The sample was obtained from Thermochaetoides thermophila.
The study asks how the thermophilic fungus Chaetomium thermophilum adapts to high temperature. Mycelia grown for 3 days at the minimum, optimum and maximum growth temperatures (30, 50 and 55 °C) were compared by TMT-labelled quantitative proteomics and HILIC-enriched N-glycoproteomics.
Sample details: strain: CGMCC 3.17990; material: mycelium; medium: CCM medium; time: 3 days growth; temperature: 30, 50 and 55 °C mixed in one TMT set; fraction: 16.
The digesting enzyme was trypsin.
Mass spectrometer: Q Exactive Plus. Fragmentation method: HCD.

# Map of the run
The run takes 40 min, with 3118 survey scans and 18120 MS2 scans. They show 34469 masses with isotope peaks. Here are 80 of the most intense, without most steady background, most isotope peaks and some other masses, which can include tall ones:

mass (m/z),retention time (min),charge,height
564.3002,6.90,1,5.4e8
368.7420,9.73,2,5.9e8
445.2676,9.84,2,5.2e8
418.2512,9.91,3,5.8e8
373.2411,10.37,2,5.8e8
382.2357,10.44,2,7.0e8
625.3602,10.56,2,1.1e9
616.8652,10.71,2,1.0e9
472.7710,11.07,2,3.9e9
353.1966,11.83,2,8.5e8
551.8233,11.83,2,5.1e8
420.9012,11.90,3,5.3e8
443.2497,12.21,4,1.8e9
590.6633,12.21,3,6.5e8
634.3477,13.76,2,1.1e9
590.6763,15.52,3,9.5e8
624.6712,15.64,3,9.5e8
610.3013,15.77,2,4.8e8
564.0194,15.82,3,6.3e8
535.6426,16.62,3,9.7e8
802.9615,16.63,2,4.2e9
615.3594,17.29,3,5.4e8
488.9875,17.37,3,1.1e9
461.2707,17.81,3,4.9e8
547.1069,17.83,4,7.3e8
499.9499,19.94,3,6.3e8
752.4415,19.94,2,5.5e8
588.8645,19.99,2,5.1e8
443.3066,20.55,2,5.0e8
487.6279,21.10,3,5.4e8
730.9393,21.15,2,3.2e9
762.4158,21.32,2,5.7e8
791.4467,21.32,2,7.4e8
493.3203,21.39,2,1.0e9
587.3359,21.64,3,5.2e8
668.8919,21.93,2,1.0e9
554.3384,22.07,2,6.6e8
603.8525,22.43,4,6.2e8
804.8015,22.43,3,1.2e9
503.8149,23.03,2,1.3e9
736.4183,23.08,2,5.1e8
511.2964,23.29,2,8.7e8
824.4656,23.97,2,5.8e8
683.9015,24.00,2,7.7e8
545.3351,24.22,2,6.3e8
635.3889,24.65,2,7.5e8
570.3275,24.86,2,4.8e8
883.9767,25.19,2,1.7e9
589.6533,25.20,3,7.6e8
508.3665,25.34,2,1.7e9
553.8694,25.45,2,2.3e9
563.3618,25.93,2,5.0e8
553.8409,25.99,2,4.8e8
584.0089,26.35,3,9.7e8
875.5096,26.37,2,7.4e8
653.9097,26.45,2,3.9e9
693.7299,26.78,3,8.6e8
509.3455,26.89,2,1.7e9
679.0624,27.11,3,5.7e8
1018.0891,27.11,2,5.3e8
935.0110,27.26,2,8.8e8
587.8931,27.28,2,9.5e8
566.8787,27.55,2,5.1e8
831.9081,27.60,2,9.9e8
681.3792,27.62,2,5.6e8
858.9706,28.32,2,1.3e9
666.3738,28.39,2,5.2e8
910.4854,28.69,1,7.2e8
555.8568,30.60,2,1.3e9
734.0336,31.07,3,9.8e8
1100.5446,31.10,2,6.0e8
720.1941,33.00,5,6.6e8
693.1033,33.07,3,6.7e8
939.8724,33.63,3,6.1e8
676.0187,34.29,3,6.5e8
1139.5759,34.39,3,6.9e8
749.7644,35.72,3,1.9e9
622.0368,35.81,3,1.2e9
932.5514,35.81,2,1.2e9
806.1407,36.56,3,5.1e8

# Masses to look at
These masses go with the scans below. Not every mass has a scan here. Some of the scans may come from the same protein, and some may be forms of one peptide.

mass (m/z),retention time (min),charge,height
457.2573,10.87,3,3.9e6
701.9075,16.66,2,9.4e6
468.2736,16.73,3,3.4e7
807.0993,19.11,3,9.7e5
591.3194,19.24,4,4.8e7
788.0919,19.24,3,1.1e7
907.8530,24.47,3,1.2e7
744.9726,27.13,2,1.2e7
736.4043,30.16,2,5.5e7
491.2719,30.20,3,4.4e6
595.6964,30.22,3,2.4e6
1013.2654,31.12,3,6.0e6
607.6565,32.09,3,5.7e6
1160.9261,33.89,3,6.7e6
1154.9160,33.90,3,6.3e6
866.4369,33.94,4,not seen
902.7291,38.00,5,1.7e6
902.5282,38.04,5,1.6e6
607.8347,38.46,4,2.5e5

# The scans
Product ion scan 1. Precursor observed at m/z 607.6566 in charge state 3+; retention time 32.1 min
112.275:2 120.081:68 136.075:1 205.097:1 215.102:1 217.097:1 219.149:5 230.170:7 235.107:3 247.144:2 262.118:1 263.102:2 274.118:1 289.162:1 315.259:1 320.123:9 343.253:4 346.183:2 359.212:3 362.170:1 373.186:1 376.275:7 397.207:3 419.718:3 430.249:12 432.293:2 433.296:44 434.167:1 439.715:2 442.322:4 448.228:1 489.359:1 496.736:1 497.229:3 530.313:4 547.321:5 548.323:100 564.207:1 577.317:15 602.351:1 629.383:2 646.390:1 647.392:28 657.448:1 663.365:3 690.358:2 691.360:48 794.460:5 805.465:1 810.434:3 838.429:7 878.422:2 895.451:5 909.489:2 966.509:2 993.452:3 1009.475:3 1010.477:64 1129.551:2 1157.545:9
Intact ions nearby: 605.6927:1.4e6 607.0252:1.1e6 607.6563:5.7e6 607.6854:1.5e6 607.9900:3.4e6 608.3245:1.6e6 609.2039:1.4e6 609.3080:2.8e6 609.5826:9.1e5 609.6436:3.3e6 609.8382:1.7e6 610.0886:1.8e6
Candidate peptides: no peptide assigned

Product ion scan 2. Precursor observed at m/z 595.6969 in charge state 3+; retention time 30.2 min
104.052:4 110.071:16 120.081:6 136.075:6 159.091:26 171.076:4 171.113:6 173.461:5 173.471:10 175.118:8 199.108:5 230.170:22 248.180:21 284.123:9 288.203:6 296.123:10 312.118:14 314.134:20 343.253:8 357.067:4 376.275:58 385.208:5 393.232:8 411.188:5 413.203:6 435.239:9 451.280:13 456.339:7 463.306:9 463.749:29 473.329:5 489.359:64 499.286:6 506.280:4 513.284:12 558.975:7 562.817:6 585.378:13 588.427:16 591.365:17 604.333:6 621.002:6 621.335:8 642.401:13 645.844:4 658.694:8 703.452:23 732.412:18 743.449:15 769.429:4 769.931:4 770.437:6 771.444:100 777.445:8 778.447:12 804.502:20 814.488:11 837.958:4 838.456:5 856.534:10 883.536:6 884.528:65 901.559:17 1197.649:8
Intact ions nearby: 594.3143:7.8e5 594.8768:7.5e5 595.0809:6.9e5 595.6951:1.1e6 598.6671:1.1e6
Candidate peptides:
1) [TMT6plex]-ILEGELPTDVIK[TMT6plex]: 99%
Peak annotations: y1 (376.275), y2 (489.359), y3 (588.427), y4 (703.452), y5 (804.502), y6 (901.559), y6++ (451.280), b1 (343.253), b2 (456.339), b3 (585.378), b4 (642.401), b5 (771.444), b6 (884.528), b9 (1197.649), y6-H2O (883.536), a5 (743.449), a6 (856.534), internal-PT-CO (171.113), internal-PT (199.108), internal-PTD-H2O (296.123), internal-PTD (314.134), internal-PTDV (413.203), whole tag (230.170)

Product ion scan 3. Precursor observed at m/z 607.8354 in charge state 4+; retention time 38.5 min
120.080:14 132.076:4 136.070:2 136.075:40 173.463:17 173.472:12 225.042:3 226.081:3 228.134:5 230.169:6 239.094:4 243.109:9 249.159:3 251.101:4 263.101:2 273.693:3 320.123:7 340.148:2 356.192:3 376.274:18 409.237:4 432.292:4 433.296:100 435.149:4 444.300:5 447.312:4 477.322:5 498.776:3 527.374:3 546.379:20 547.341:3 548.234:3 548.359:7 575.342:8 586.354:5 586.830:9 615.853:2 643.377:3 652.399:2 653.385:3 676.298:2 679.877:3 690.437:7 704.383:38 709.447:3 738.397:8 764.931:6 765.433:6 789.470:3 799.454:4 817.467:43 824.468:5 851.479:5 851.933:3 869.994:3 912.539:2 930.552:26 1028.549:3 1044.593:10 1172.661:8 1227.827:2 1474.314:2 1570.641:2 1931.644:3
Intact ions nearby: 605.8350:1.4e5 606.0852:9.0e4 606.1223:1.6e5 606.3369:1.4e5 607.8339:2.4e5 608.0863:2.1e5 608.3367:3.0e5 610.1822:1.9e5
Candidate peptides:
1) [TMT6plex]-TLMELLNQLDGFDYLGK[TMT6plex]: 99%
Peak annotations: y1 (376.274), y2 (433.296), y3 (546.379), y3++ (273.693), y4 (709.447), y5 (824.468), y7 (1028.549), b2 (444.300), b3 (575.342), b4 (704.383), b5 (817.467), b6 (930.552), b7 (1044.593), b8 (1172.661), b5-H2O (799.454), b6-H2O (912.539), a3 (547.341), a5 (789.470), internal-LN (228.134), internal-NQ (243.109), internal-FD (263.101), internal-DGF (320.123), internal-LNQ (356.192), internal-DGFD (435.149), immonium F (120.080), immonium Y (136.075), whole tag (230.169)

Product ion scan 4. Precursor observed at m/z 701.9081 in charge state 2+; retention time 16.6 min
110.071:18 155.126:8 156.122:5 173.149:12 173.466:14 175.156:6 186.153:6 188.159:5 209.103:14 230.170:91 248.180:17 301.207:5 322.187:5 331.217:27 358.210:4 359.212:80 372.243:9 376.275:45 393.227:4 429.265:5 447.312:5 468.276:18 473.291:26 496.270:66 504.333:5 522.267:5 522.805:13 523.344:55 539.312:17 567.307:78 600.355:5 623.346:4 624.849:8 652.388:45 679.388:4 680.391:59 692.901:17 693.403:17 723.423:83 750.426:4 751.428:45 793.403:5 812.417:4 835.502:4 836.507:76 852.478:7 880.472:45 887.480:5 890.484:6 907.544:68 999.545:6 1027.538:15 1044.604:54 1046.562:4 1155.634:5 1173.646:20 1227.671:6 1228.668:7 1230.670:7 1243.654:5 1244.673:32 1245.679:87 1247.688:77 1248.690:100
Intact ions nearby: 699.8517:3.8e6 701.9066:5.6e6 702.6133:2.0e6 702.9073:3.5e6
Candidate peptides:
1) [TMT6plex]-EHALAEFK[TMT6plex]: 99%
Peak annotations: y1 (376.275), y2 (523.344), y3 (652.388), y4 (723.423), y5 (836.507), y6 (907.544), y7 (1044.604), y7++ (522.805), b1 (359.212), b2 (496.270), b3 (567.307), b4 (680.391), b5 (751.428), b6 (880.472), b7 (1027.538), a1 (331.217), a2 (468.276), a3 (539.312), a6 (852.478), a7 (999.545), parent-H2O++ (692.901), internal-HA (209.103), internal-HAL (322.187), internal-HALA (393.227), immonium H (110.071), whole tag (230.170), parent-H2O++ M+1 (693.403)

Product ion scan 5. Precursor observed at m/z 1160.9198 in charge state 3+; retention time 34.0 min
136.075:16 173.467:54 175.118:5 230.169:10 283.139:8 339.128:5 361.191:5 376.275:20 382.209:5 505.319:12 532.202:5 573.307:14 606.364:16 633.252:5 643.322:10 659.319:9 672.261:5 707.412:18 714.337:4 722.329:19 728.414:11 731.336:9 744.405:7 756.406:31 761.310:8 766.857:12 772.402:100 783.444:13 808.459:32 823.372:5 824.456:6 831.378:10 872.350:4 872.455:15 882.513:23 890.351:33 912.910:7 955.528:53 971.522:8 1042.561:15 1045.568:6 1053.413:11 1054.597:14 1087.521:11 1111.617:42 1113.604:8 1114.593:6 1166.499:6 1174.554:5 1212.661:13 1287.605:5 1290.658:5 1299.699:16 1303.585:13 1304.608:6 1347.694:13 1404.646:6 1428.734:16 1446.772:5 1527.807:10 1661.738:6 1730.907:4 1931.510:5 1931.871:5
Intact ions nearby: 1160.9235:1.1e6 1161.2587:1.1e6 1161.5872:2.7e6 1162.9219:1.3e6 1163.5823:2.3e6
Candidate peptides:
1) [TMT6plex]-EVDPLVYNM[Oxidation]SLEDPGQVSFAGIGGLNDQIR at M+2: 75%
2) [TMT6plex]-EVDPLVYNMSLEDP[Oxidation]GQVSFAGIGGLNDQIR at M+2: 10%
The doubt is over which residue is modified.
Peak annotations under the best match: y1 (175.118), y8 (872.455), y10 (1042.561), y11 (1113.604), y13 (1347.694), y14 (1446.772), b3 (573.307), b5 (783.444), b6 (882.513), b7 (1045.568), immonium Y (136.075), whole tag (230.169)

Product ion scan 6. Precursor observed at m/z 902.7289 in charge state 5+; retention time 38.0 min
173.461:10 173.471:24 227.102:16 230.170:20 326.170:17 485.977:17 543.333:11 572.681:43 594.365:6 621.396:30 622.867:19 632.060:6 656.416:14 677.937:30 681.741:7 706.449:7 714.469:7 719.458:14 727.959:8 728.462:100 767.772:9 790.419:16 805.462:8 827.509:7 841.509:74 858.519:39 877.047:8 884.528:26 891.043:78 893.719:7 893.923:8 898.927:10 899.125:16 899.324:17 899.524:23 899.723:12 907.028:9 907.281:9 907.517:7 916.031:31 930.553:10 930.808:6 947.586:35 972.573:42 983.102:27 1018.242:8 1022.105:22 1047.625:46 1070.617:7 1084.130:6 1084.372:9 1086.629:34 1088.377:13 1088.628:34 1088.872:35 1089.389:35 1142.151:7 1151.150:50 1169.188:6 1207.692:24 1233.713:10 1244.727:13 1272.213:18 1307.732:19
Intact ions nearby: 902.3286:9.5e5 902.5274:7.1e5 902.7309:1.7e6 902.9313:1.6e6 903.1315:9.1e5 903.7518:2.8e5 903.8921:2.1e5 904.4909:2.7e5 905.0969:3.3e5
Candidate peptides:
1) [TMT6plex]-ALELLDK[TMT6plex]LTPEVLAEIEEVLDNK[TMT6plex]PK[TMT6plex]PVNTFGR at M+2: 99%
Peak annotations: y7 (790.419), y9 (1244.727), y9++ (622.867), y11++ (858.519), y11+++ (572.681), y12++ (916.031), y13++ (972.573), y14++ (1022.105), y14+++ (681.741), y15++ (1086.629), y16++ (1151.150), y16+++ (767.772), y17++ (1207.692), y17+++ (805.462), y18++ (1272.213), y19++ (1307.732), y23+++ (1018.242), b3 (543.333), b4 (656.416), b6 (884.528), b7++ (621.396), b8++ (677.937), b9++ (728.462), b11++ (841.509), b12++ (891.043), b13++ (947.586), b14++ (983.102), b15++ (1047.625), b23+++ (1088.628), y12-H2O++ (907.028), y12-NH3++ (907.517), y16-H2O++ (1142.151), b9-H2O++ (719.458), parent-NH3^5 (898.927), internal-PE (227.102), internal-PEV (326.170), whole tag (230.170), parent-NH3^5 M+1 (899.125), parent-NH3^5 M+2 (899.324), parent-NH3^5 M+3 (899.524)

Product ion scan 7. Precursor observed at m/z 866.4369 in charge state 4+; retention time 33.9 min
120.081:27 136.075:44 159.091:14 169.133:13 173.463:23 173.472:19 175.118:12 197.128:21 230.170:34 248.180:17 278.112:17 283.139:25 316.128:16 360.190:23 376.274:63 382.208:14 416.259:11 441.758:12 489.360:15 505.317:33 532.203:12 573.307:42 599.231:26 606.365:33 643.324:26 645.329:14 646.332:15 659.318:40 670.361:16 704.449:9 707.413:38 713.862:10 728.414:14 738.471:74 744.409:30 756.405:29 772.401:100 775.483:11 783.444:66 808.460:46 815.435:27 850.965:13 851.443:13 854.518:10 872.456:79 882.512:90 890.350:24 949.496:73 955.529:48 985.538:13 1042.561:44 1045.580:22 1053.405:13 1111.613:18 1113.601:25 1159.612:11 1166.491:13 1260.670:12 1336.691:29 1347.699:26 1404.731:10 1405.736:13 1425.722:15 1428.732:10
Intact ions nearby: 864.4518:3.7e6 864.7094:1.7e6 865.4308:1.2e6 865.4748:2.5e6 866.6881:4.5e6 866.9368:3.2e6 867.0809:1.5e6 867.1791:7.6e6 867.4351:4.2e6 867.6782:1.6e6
Candidate peptides:
1) [TMT6plex]-EVDPLVYNMSLEDPGQVSFAGIGGLNDQIR: 99%
Peak annotations: y1 (175.118), y3 (416.259), y5 (645.329), y7 (815.435), y8 (872.456), y9 (985.538), y10 (1042.561), y11 (1113.601), y12 (1260.670), y13 (1347.699), b3 (573.307), b4 (670.361), b5 (783.444), b6 (882.512), b7 (1045.580), b8 (1159.612), a6 (854.518), internal-PGQ (283.139), internal-PGQV (382.208), immonium F (120.081), immonium Y (136.075), whole tag (230.170)

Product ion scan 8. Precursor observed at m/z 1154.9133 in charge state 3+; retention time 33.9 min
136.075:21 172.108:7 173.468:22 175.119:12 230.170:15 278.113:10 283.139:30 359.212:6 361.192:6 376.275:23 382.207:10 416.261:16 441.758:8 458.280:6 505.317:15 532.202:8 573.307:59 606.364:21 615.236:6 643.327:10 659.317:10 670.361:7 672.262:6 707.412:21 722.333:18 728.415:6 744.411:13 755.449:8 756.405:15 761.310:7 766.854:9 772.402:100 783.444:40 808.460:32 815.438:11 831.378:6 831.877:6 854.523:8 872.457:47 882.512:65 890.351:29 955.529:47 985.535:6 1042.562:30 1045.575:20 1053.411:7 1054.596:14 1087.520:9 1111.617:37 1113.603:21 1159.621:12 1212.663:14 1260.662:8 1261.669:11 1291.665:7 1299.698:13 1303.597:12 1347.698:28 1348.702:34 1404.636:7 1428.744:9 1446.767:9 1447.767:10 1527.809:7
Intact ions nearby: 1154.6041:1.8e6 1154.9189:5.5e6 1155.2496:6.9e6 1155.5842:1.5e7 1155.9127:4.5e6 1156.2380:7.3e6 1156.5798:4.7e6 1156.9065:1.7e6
Same neutral mass as scan 7, in a different charge state and at about the same time. Shared peaks include scan 7's y3, y7, y8, y9, y10, y11, y12 and y13.
Candidate peptides:
1) [TMT6plex]-EVDPLVYNMSLEDPGQVSFAGIGGLNDQIR: 99%
Peak annotations: y1 (175.119), y3 (416.261), y7 (815.438), y8 (872.457), y9 (985.535), y10 (1042.562), y11 (1113.603), y12 (1260.662), y13 (1347.698), y14 (1446.767), b1 (359.212), b2 (458.280), b3 (573.307), b4 (670.361), b5 (783.444), b6 (882.512), b7 (1045.575), b8 (1159.621), y14-H2O (1428.744), a5 (755.449), internal-PGQ (283.139), internal-PGQV (382.207), immonium Y (136.075), whole tag (230.170), y12 M+1 (1261.669), y13 M+1 (1348.702), y14 M+1 (1447.767)

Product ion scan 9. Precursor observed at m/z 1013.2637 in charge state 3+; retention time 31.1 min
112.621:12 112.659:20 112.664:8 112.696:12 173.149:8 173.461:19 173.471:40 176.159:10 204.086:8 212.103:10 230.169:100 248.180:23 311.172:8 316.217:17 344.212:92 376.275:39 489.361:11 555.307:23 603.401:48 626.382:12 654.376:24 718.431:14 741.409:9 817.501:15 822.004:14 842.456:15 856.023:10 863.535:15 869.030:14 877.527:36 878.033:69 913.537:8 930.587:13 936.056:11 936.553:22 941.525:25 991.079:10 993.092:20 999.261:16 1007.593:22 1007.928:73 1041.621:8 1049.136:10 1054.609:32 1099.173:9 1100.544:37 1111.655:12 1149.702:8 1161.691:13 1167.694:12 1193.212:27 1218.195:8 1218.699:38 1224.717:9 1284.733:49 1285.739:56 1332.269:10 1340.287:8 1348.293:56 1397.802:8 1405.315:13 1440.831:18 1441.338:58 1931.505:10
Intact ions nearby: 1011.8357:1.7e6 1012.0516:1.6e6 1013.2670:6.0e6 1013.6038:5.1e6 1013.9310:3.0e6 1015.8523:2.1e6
Candidate peptides:
1) [TMT6plex]-NPNVSTVILGATK[TMT6plex]PEQIVDNLK[TMT6plex]: 99%
Peak annotations: y1 (376.275), y2 (489.361), y3 (603.401), y4 (718.431), y5 (817.501), y6 (930.587), y9 (1284.733), y13++ (936.056), y15++ (1049.136), b1 (344.212), b3 (555.307), b4 (654.376), b5 (741.409), b6 (842.456), b7 (941.525), b8 (1054.609), b9 (1167.694), b10 (1224.717), b13++ (877.527), b19++ (1218.195), y7-NH3 (1041.621), b13-NH3++ (869.030), a1 (316.217), a4 (626.382), parent-NH3+++ (1007.593), internal-PNV (311.172), whole tag (230.169), b13++ M+1 (878.033), y13++ M+1 (936.553), parent-NH3+++ M+1 (1007.928), y9 M+1 (1285.739)

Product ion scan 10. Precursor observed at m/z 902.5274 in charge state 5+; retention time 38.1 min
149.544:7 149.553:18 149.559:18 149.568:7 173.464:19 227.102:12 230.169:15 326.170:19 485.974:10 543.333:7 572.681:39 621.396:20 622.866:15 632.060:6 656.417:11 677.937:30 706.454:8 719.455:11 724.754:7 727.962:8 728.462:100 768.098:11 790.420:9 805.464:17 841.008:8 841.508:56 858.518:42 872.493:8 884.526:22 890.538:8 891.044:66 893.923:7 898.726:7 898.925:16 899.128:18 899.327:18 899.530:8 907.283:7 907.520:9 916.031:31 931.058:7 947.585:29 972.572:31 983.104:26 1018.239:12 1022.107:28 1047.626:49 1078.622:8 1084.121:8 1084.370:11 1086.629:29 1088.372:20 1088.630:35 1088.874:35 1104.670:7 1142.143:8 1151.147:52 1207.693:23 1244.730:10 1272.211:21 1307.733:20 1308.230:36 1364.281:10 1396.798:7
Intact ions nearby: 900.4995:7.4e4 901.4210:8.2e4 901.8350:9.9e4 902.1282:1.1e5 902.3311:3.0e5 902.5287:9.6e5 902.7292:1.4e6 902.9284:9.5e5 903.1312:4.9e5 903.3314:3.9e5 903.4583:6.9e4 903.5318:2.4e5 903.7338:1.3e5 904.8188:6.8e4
Candidate peptides:
1) [TMT6plex]-ALELLDK[TMT6plex]LTPEVLAEIEEVLDNK[TMT6plex]PK[TMT6plex]PVNTFGR at M+1: 99%
Peak annotations: y7 (790.420), y9 (1244.730), y9++ (622.866), y11++ (858.518), y11+++ (572.681), y12++ (916.031), y13++ (972.572), y14++ (1022.107), y15++ (1086.629), y15+++ (724.754), y16++ (1151.147), y17++ (1207.693), y17+++ (805.464), y18++ (1272.211), y19++ (1307.733), y20++ (1364.281), y23+++ (1018.239), b3 (543.333), b4 (656.417), b6 (884.526), b7++ (621.396), b8++ (677.937), b9++ (728.462), b11++ (841.508), b12++ (891.044), b13++ (947.585), b14++ (983.104), b15++ (1047.626), b21++ (1396.798), b23+++ (1088.630), y12-NH3++ (907.520), y16-H2O++ (1142.143), b9-H2O++ (719.455), parent-H2O^5 (898.726), parent-NH3^5 (898.925), internal-PE (227.102), internal-PEV (326.170), whole tag (230.169), parent-NH3^5 M+1 (899.128), parent-NH3^5 M+2 (899.327), parent-NH3^5 M+3 (899.530), y19++ M+1 (1308.230)

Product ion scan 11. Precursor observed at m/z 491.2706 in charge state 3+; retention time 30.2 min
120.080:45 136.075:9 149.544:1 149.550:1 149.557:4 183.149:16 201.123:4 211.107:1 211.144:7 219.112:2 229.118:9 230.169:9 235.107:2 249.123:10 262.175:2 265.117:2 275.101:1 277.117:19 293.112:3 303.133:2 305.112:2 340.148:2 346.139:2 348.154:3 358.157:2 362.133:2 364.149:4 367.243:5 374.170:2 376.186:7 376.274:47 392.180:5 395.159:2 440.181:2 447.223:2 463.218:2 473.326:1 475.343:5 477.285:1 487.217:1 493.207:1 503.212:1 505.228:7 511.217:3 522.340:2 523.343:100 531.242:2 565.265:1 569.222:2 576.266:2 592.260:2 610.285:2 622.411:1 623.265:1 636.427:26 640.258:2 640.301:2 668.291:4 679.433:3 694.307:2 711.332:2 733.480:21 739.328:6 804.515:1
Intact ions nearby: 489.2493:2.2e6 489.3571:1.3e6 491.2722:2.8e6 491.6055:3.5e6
Candidate peptides:
1) FEVEYAPLFK[TMT6plex]: 99%
Peak annotations: y1 (376.274), y2 (523.343), y2++ (262.175), y3 (636.427), y4 (733.480), y4++ (367.243), y5 (804.515), b2 (277.117), b3 (376.186), b4 (505.228), b5 (668.291), b6 (739.328), b4-H2O (487.217), a2 (249.123), a6 (711.332), internal-PL-CO (183.149), internal-EV-CO (201.123), internal-EV-H2O (211.107), internal-PL (211.144), internal-EV (229.118), internal-YA (235.107), internal-EY-CO (265.117), internal-EY-H2O (275.101), internal-EY (293.112), internal-EVE-H2O (340.148), internal-EYA-H2O (346.139), internal-EVE (358.157), internal-EYA (364.149), internal-VEY-H2O (374.170), internal-VEY (392.180), internal-VEYA (463.218), immonium F (120.080), immonium Y (136.075), whole tag (230.169)

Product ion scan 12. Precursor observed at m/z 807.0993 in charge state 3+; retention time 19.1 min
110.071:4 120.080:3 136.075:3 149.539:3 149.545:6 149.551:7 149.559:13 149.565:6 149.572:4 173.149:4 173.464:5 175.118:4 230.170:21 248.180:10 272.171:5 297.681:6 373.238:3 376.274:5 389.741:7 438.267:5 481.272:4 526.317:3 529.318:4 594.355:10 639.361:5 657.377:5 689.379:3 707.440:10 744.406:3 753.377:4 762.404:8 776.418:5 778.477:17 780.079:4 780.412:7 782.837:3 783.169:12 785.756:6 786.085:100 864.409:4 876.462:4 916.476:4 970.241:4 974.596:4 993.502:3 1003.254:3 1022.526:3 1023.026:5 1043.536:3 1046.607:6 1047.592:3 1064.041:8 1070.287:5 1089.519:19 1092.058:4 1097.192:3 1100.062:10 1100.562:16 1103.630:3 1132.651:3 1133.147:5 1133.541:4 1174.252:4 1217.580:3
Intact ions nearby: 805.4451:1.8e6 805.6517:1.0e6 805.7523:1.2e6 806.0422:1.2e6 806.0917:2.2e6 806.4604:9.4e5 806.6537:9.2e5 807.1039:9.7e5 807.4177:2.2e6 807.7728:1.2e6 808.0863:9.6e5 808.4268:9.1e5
Candidate peptides:
1) [TMT6plex]-HNLIAPVVEQPQYNAFH[Carbamidomethyl]R: 70%
Peak annotations: y1 (175.118), y6 (864.409), y8 (1089.519), y9 (1217.580), b2 (481.272), b3 (594.355), b3++ (297.681), b4 (707.440), b5 (778.477), b5++ (389.741), b6++ (438.267), b7 (974.596), b10-NH3++ (657.377), immonium H (110.071), immonium F (120.080), immonium Y (136.075), whole tag (230.170)

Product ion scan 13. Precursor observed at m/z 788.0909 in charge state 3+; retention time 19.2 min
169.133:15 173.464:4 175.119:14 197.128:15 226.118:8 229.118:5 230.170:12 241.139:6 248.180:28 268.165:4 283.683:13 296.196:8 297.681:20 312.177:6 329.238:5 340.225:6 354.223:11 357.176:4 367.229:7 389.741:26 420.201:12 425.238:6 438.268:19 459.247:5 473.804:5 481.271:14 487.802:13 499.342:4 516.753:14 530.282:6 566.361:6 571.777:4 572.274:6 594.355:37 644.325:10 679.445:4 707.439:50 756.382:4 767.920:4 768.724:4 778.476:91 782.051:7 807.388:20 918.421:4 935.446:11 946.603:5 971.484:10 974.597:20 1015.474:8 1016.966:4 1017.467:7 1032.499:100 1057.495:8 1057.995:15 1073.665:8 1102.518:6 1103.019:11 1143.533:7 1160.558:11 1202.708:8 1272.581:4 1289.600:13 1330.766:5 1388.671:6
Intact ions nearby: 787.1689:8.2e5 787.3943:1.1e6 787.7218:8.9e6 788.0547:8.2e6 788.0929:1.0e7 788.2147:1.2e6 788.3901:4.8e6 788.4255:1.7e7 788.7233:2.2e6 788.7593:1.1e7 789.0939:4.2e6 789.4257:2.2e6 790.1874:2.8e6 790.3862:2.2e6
Candidate peptides:
1) [TMT6plex]-HNLIAPVVEQPQYNAFHR: 99%
Peak annotations: y1 (175.119), y2 (312.177), y3 (459.247), y4 (530.282), y5 (644.325), y6 (807.388), y7 (935.446), y8 (1032.499), y8++ (516.753), y9 (1160.558), y10 (1289.600), y11 (1388.671), b1 (367.229), b2 (481.271), b2++ (241.139), b3 (594.355), b3++ (297.681), b4 (707.439), b4++ (354.223), b5 (778.476), b5++ (389.741), b6++ (438.268), b7 (974.597), b7++ (487.802), b8 (1073.665), b9 (1202.708), b10 (1330.766), y7-NH3 (918.421), y8-NH3 (1015.474), y9-NH3 (1143.533), y9-NH3++ (572.274), y10-NH3 (1272.581), a3 (566.361), a4 (679.445), a7 (946.603), internal-PV-CO (169.133), internal-PV (197.128), internal-QP (226.118), internal-VE (229.118), internal-APV (268.165), internal-PVV (296.196), internal-VEQ (357.176), internal-PVVE (425.238), whole tag (230.170)

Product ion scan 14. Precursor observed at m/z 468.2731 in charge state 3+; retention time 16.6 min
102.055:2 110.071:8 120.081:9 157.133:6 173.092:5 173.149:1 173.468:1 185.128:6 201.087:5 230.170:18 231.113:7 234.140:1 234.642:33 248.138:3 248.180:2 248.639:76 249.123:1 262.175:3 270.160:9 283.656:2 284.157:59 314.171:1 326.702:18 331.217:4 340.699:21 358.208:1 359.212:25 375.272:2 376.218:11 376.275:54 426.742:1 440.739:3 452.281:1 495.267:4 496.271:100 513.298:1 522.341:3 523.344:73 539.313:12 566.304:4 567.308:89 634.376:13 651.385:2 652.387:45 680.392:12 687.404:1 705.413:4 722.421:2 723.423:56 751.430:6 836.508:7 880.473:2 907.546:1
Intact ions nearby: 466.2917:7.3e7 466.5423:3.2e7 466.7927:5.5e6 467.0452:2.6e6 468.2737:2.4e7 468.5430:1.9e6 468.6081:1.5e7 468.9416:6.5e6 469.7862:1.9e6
The same neutral mass as scan 4, at another charge and at about the same time. The peaks in common include that scan's b5, b6, y1, y2, y3, y4, y5 and y6.
Candidate peptides:
1) [TMT6plex]-EHALAEFK[TMT6plex]: 99%
Peak annotations: y1 (376.275), y2 (523.344), y2++ (262.175), y3 (652.387), y4 (723.423), y5 (836.508), y6 (907.546), b1 (359.212), b2 (496.271), b2++ (248.639), b3 (567.308), b3++ (284.157), b4 (680.392), b4++ (340.699), b5 (751.430), b5++ (376.218), b6 (880.473), b6++ (440.739), y3-H2O (634.376), y4-H2O (705.413), a1 (331.217), a3 (539.313), internal-AL-CO (157.133), internal-AE-CO (173.092), internal-AL (185.128), internal-AE (201.087), internal-LAE (314.171), immonium E (102.055), immonium H (110.071), immonium F (120.081), whole tag (230.170)

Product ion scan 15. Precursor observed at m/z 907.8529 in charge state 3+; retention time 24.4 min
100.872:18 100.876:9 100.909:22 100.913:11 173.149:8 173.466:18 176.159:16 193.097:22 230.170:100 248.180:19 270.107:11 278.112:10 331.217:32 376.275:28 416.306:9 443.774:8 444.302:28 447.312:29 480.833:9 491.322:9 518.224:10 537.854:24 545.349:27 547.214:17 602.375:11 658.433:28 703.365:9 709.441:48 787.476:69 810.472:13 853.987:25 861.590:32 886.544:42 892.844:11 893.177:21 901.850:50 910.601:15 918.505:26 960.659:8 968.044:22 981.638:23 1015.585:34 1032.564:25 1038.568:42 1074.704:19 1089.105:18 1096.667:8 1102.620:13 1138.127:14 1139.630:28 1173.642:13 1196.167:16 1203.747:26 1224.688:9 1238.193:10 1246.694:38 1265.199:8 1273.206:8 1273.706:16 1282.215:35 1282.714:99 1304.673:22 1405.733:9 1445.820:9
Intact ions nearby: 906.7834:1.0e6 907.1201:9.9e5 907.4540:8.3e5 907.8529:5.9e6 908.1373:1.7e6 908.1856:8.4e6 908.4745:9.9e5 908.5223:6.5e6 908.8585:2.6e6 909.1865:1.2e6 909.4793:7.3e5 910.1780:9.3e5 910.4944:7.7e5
Candidate peptides: unassigned

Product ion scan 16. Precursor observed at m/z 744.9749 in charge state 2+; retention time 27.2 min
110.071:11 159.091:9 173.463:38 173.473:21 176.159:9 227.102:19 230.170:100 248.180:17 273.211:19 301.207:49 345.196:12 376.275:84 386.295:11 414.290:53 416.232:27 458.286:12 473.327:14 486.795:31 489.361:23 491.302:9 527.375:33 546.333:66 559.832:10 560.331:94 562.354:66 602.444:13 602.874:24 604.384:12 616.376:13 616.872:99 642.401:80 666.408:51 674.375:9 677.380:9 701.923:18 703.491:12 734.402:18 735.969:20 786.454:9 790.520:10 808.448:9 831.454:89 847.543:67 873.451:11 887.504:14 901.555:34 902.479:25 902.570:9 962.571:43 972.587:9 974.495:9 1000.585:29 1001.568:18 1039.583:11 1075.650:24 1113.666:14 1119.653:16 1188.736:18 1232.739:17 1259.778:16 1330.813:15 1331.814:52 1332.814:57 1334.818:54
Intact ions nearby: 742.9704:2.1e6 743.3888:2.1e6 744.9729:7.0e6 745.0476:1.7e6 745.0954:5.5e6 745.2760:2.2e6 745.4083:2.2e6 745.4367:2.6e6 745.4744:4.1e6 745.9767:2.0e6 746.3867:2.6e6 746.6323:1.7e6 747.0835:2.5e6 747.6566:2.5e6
Candidate peptides:
1) [TMT6plex]-ALIDGSTLLK[TMT6plex]: 99%
Peak annotations: y1 (376.275), y2 (489.361), y3 (602.444), y4 (703.491), y5 (790.520), y6 (847.543), y7 (962.571), y8 (1075.650), y9 (1188.736), b1 (301.207), b2 (414.290), b3 (527.375), b4 (642.401), b6 (786.454), b7 (887.504), b8 (1000.585), b9 (1113.666), a1 (273.211), a2 (386.295), a8 (972.587), parent-H2O++ (735.969), whole tag (230.170)

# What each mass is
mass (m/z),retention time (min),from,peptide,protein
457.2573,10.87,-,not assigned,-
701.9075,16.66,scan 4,[TMT6plex]-EHALAEFK[TMT6plex],26S protease subunit RPT4 (26S protease subunit SUG2)-like protein (G0RZQ0)
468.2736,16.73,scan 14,[TMT6plex]-EHALAEFK[TMT6plex],26S protease subunit RPT4 (26S protease subunit SUG2)-like protein (G0RZQ0)
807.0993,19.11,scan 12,[TMT6plex]-HNLIAPVVEQPQYNAFH[Carbamidomethyl]R (uncertain),"NADP-dependent oxidoreductase domain-containing protein (G0SI00), if the peptide is right"
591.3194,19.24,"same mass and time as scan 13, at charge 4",[TMT6plex]-HNLIAPVVEQPQYNAFHR,NADP-dependent oxidoreductase domain-containing protein (G0SI00)
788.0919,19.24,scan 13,[TMT6plex]-HNLIAPVVEQPQYNAFHR,NADP-dependent oxidoreductase domain-containing protein (G0SI00)
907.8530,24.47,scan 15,not assigned,-
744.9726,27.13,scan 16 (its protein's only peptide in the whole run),[TMT6plex]-ALIDGSTLLK[TMT6plex],PH domain-containing protein (G0S0E0) (rests on one peptide)
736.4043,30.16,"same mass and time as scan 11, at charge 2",FEVEYAPLFK[TMT6plex],NADP-dependent oxidoreductase domain-containing protein (G0SI00)
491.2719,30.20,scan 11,FEVEYAPLFK[TMT6plex],NADP-dependent oxidoreductase domain-containing protein (G0SI00)
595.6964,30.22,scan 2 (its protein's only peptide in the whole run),[TMT6plex]-ILEGELPTDVIK[TMT6plex],Uncharacterized protein (G0SFB1) (rests on one peptide)
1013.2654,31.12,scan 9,[TMT6plex]-NPNVSTVILGATK[TMT6plex]PEQIVDNLK[TMT6plex],NADP-dependent oxidoreductase domain-containing protein (G0SI00)
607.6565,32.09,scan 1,not assigned,-
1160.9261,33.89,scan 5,[TMT6plex]-EVDPLVYNM[Oxidation]SLEDPGQVSFAGIGGLNDQIR at M+2 (site uncertain),26S protease subunit RPT4 (26S protease subunit SUG2)-like protein (G0RZQ0)
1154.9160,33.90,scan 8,[TMT6plex]-EVDPLVYNMSLEDPGQVSFAGIGGLNDQIR,26S protease subunit RPT4 (26S protease subunit SUG2)-like protein (G0RZQ0)
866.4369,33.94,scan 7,[TMT6plex]-EVDPLVYNMSLEDPGQVSFAGIGGLNDQIR,26S protease subunit RPT4 (26S protease subunit SUG2)-like protein (G0RZQ0)
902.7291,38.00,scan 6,[TMT6plex]-ALELLDK[TMT6plex]LTPEVLAEIEEVLDNK[TMT6plex]PK[TMT6plex]PVNTFGR at M+2,NADP-dependent oxidoreductase domain-containing protein (G0SI00)
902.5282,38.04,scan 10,[TMT6plex]-ALELLDK[TMT6plex]LTPEVLAEIEEVLDNK[TMT6plex]PK[TMT6plex]PVNTFGR at M+1,NADP-dependent oxidoreductase domain-containing protein (G0SI00)
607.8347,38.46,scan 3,[TMT6plex]-TLMELLNQLDGFDYLGK[TMT6plex],26S protease subunit RPT4 (26S protease subunit SUG2)-like protein (G0RZQ0)

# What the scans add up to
- Scans 3, 4, 5, 7, 8 and 14: 3 peptides of 26S protease subunit RPT4 (26S protease subunit SUG2)-like protein (CTHT_0003750, G0RZQ0, Chaetomium thermophilum). These scans cover residues 8-15, 116-145 and 258-274 of its 391 residues.
- Scans 6, 9, 10, 11 and 13: 4 peptides of NADP-dependent oxidoreductase domain-containing protein (CTHT_0073980, G0SI00, Chaetomium thermophilum). These scans cover residues 187-204, 207-216 and 298-351 of its 353 residues. Scan 12 may belong here too.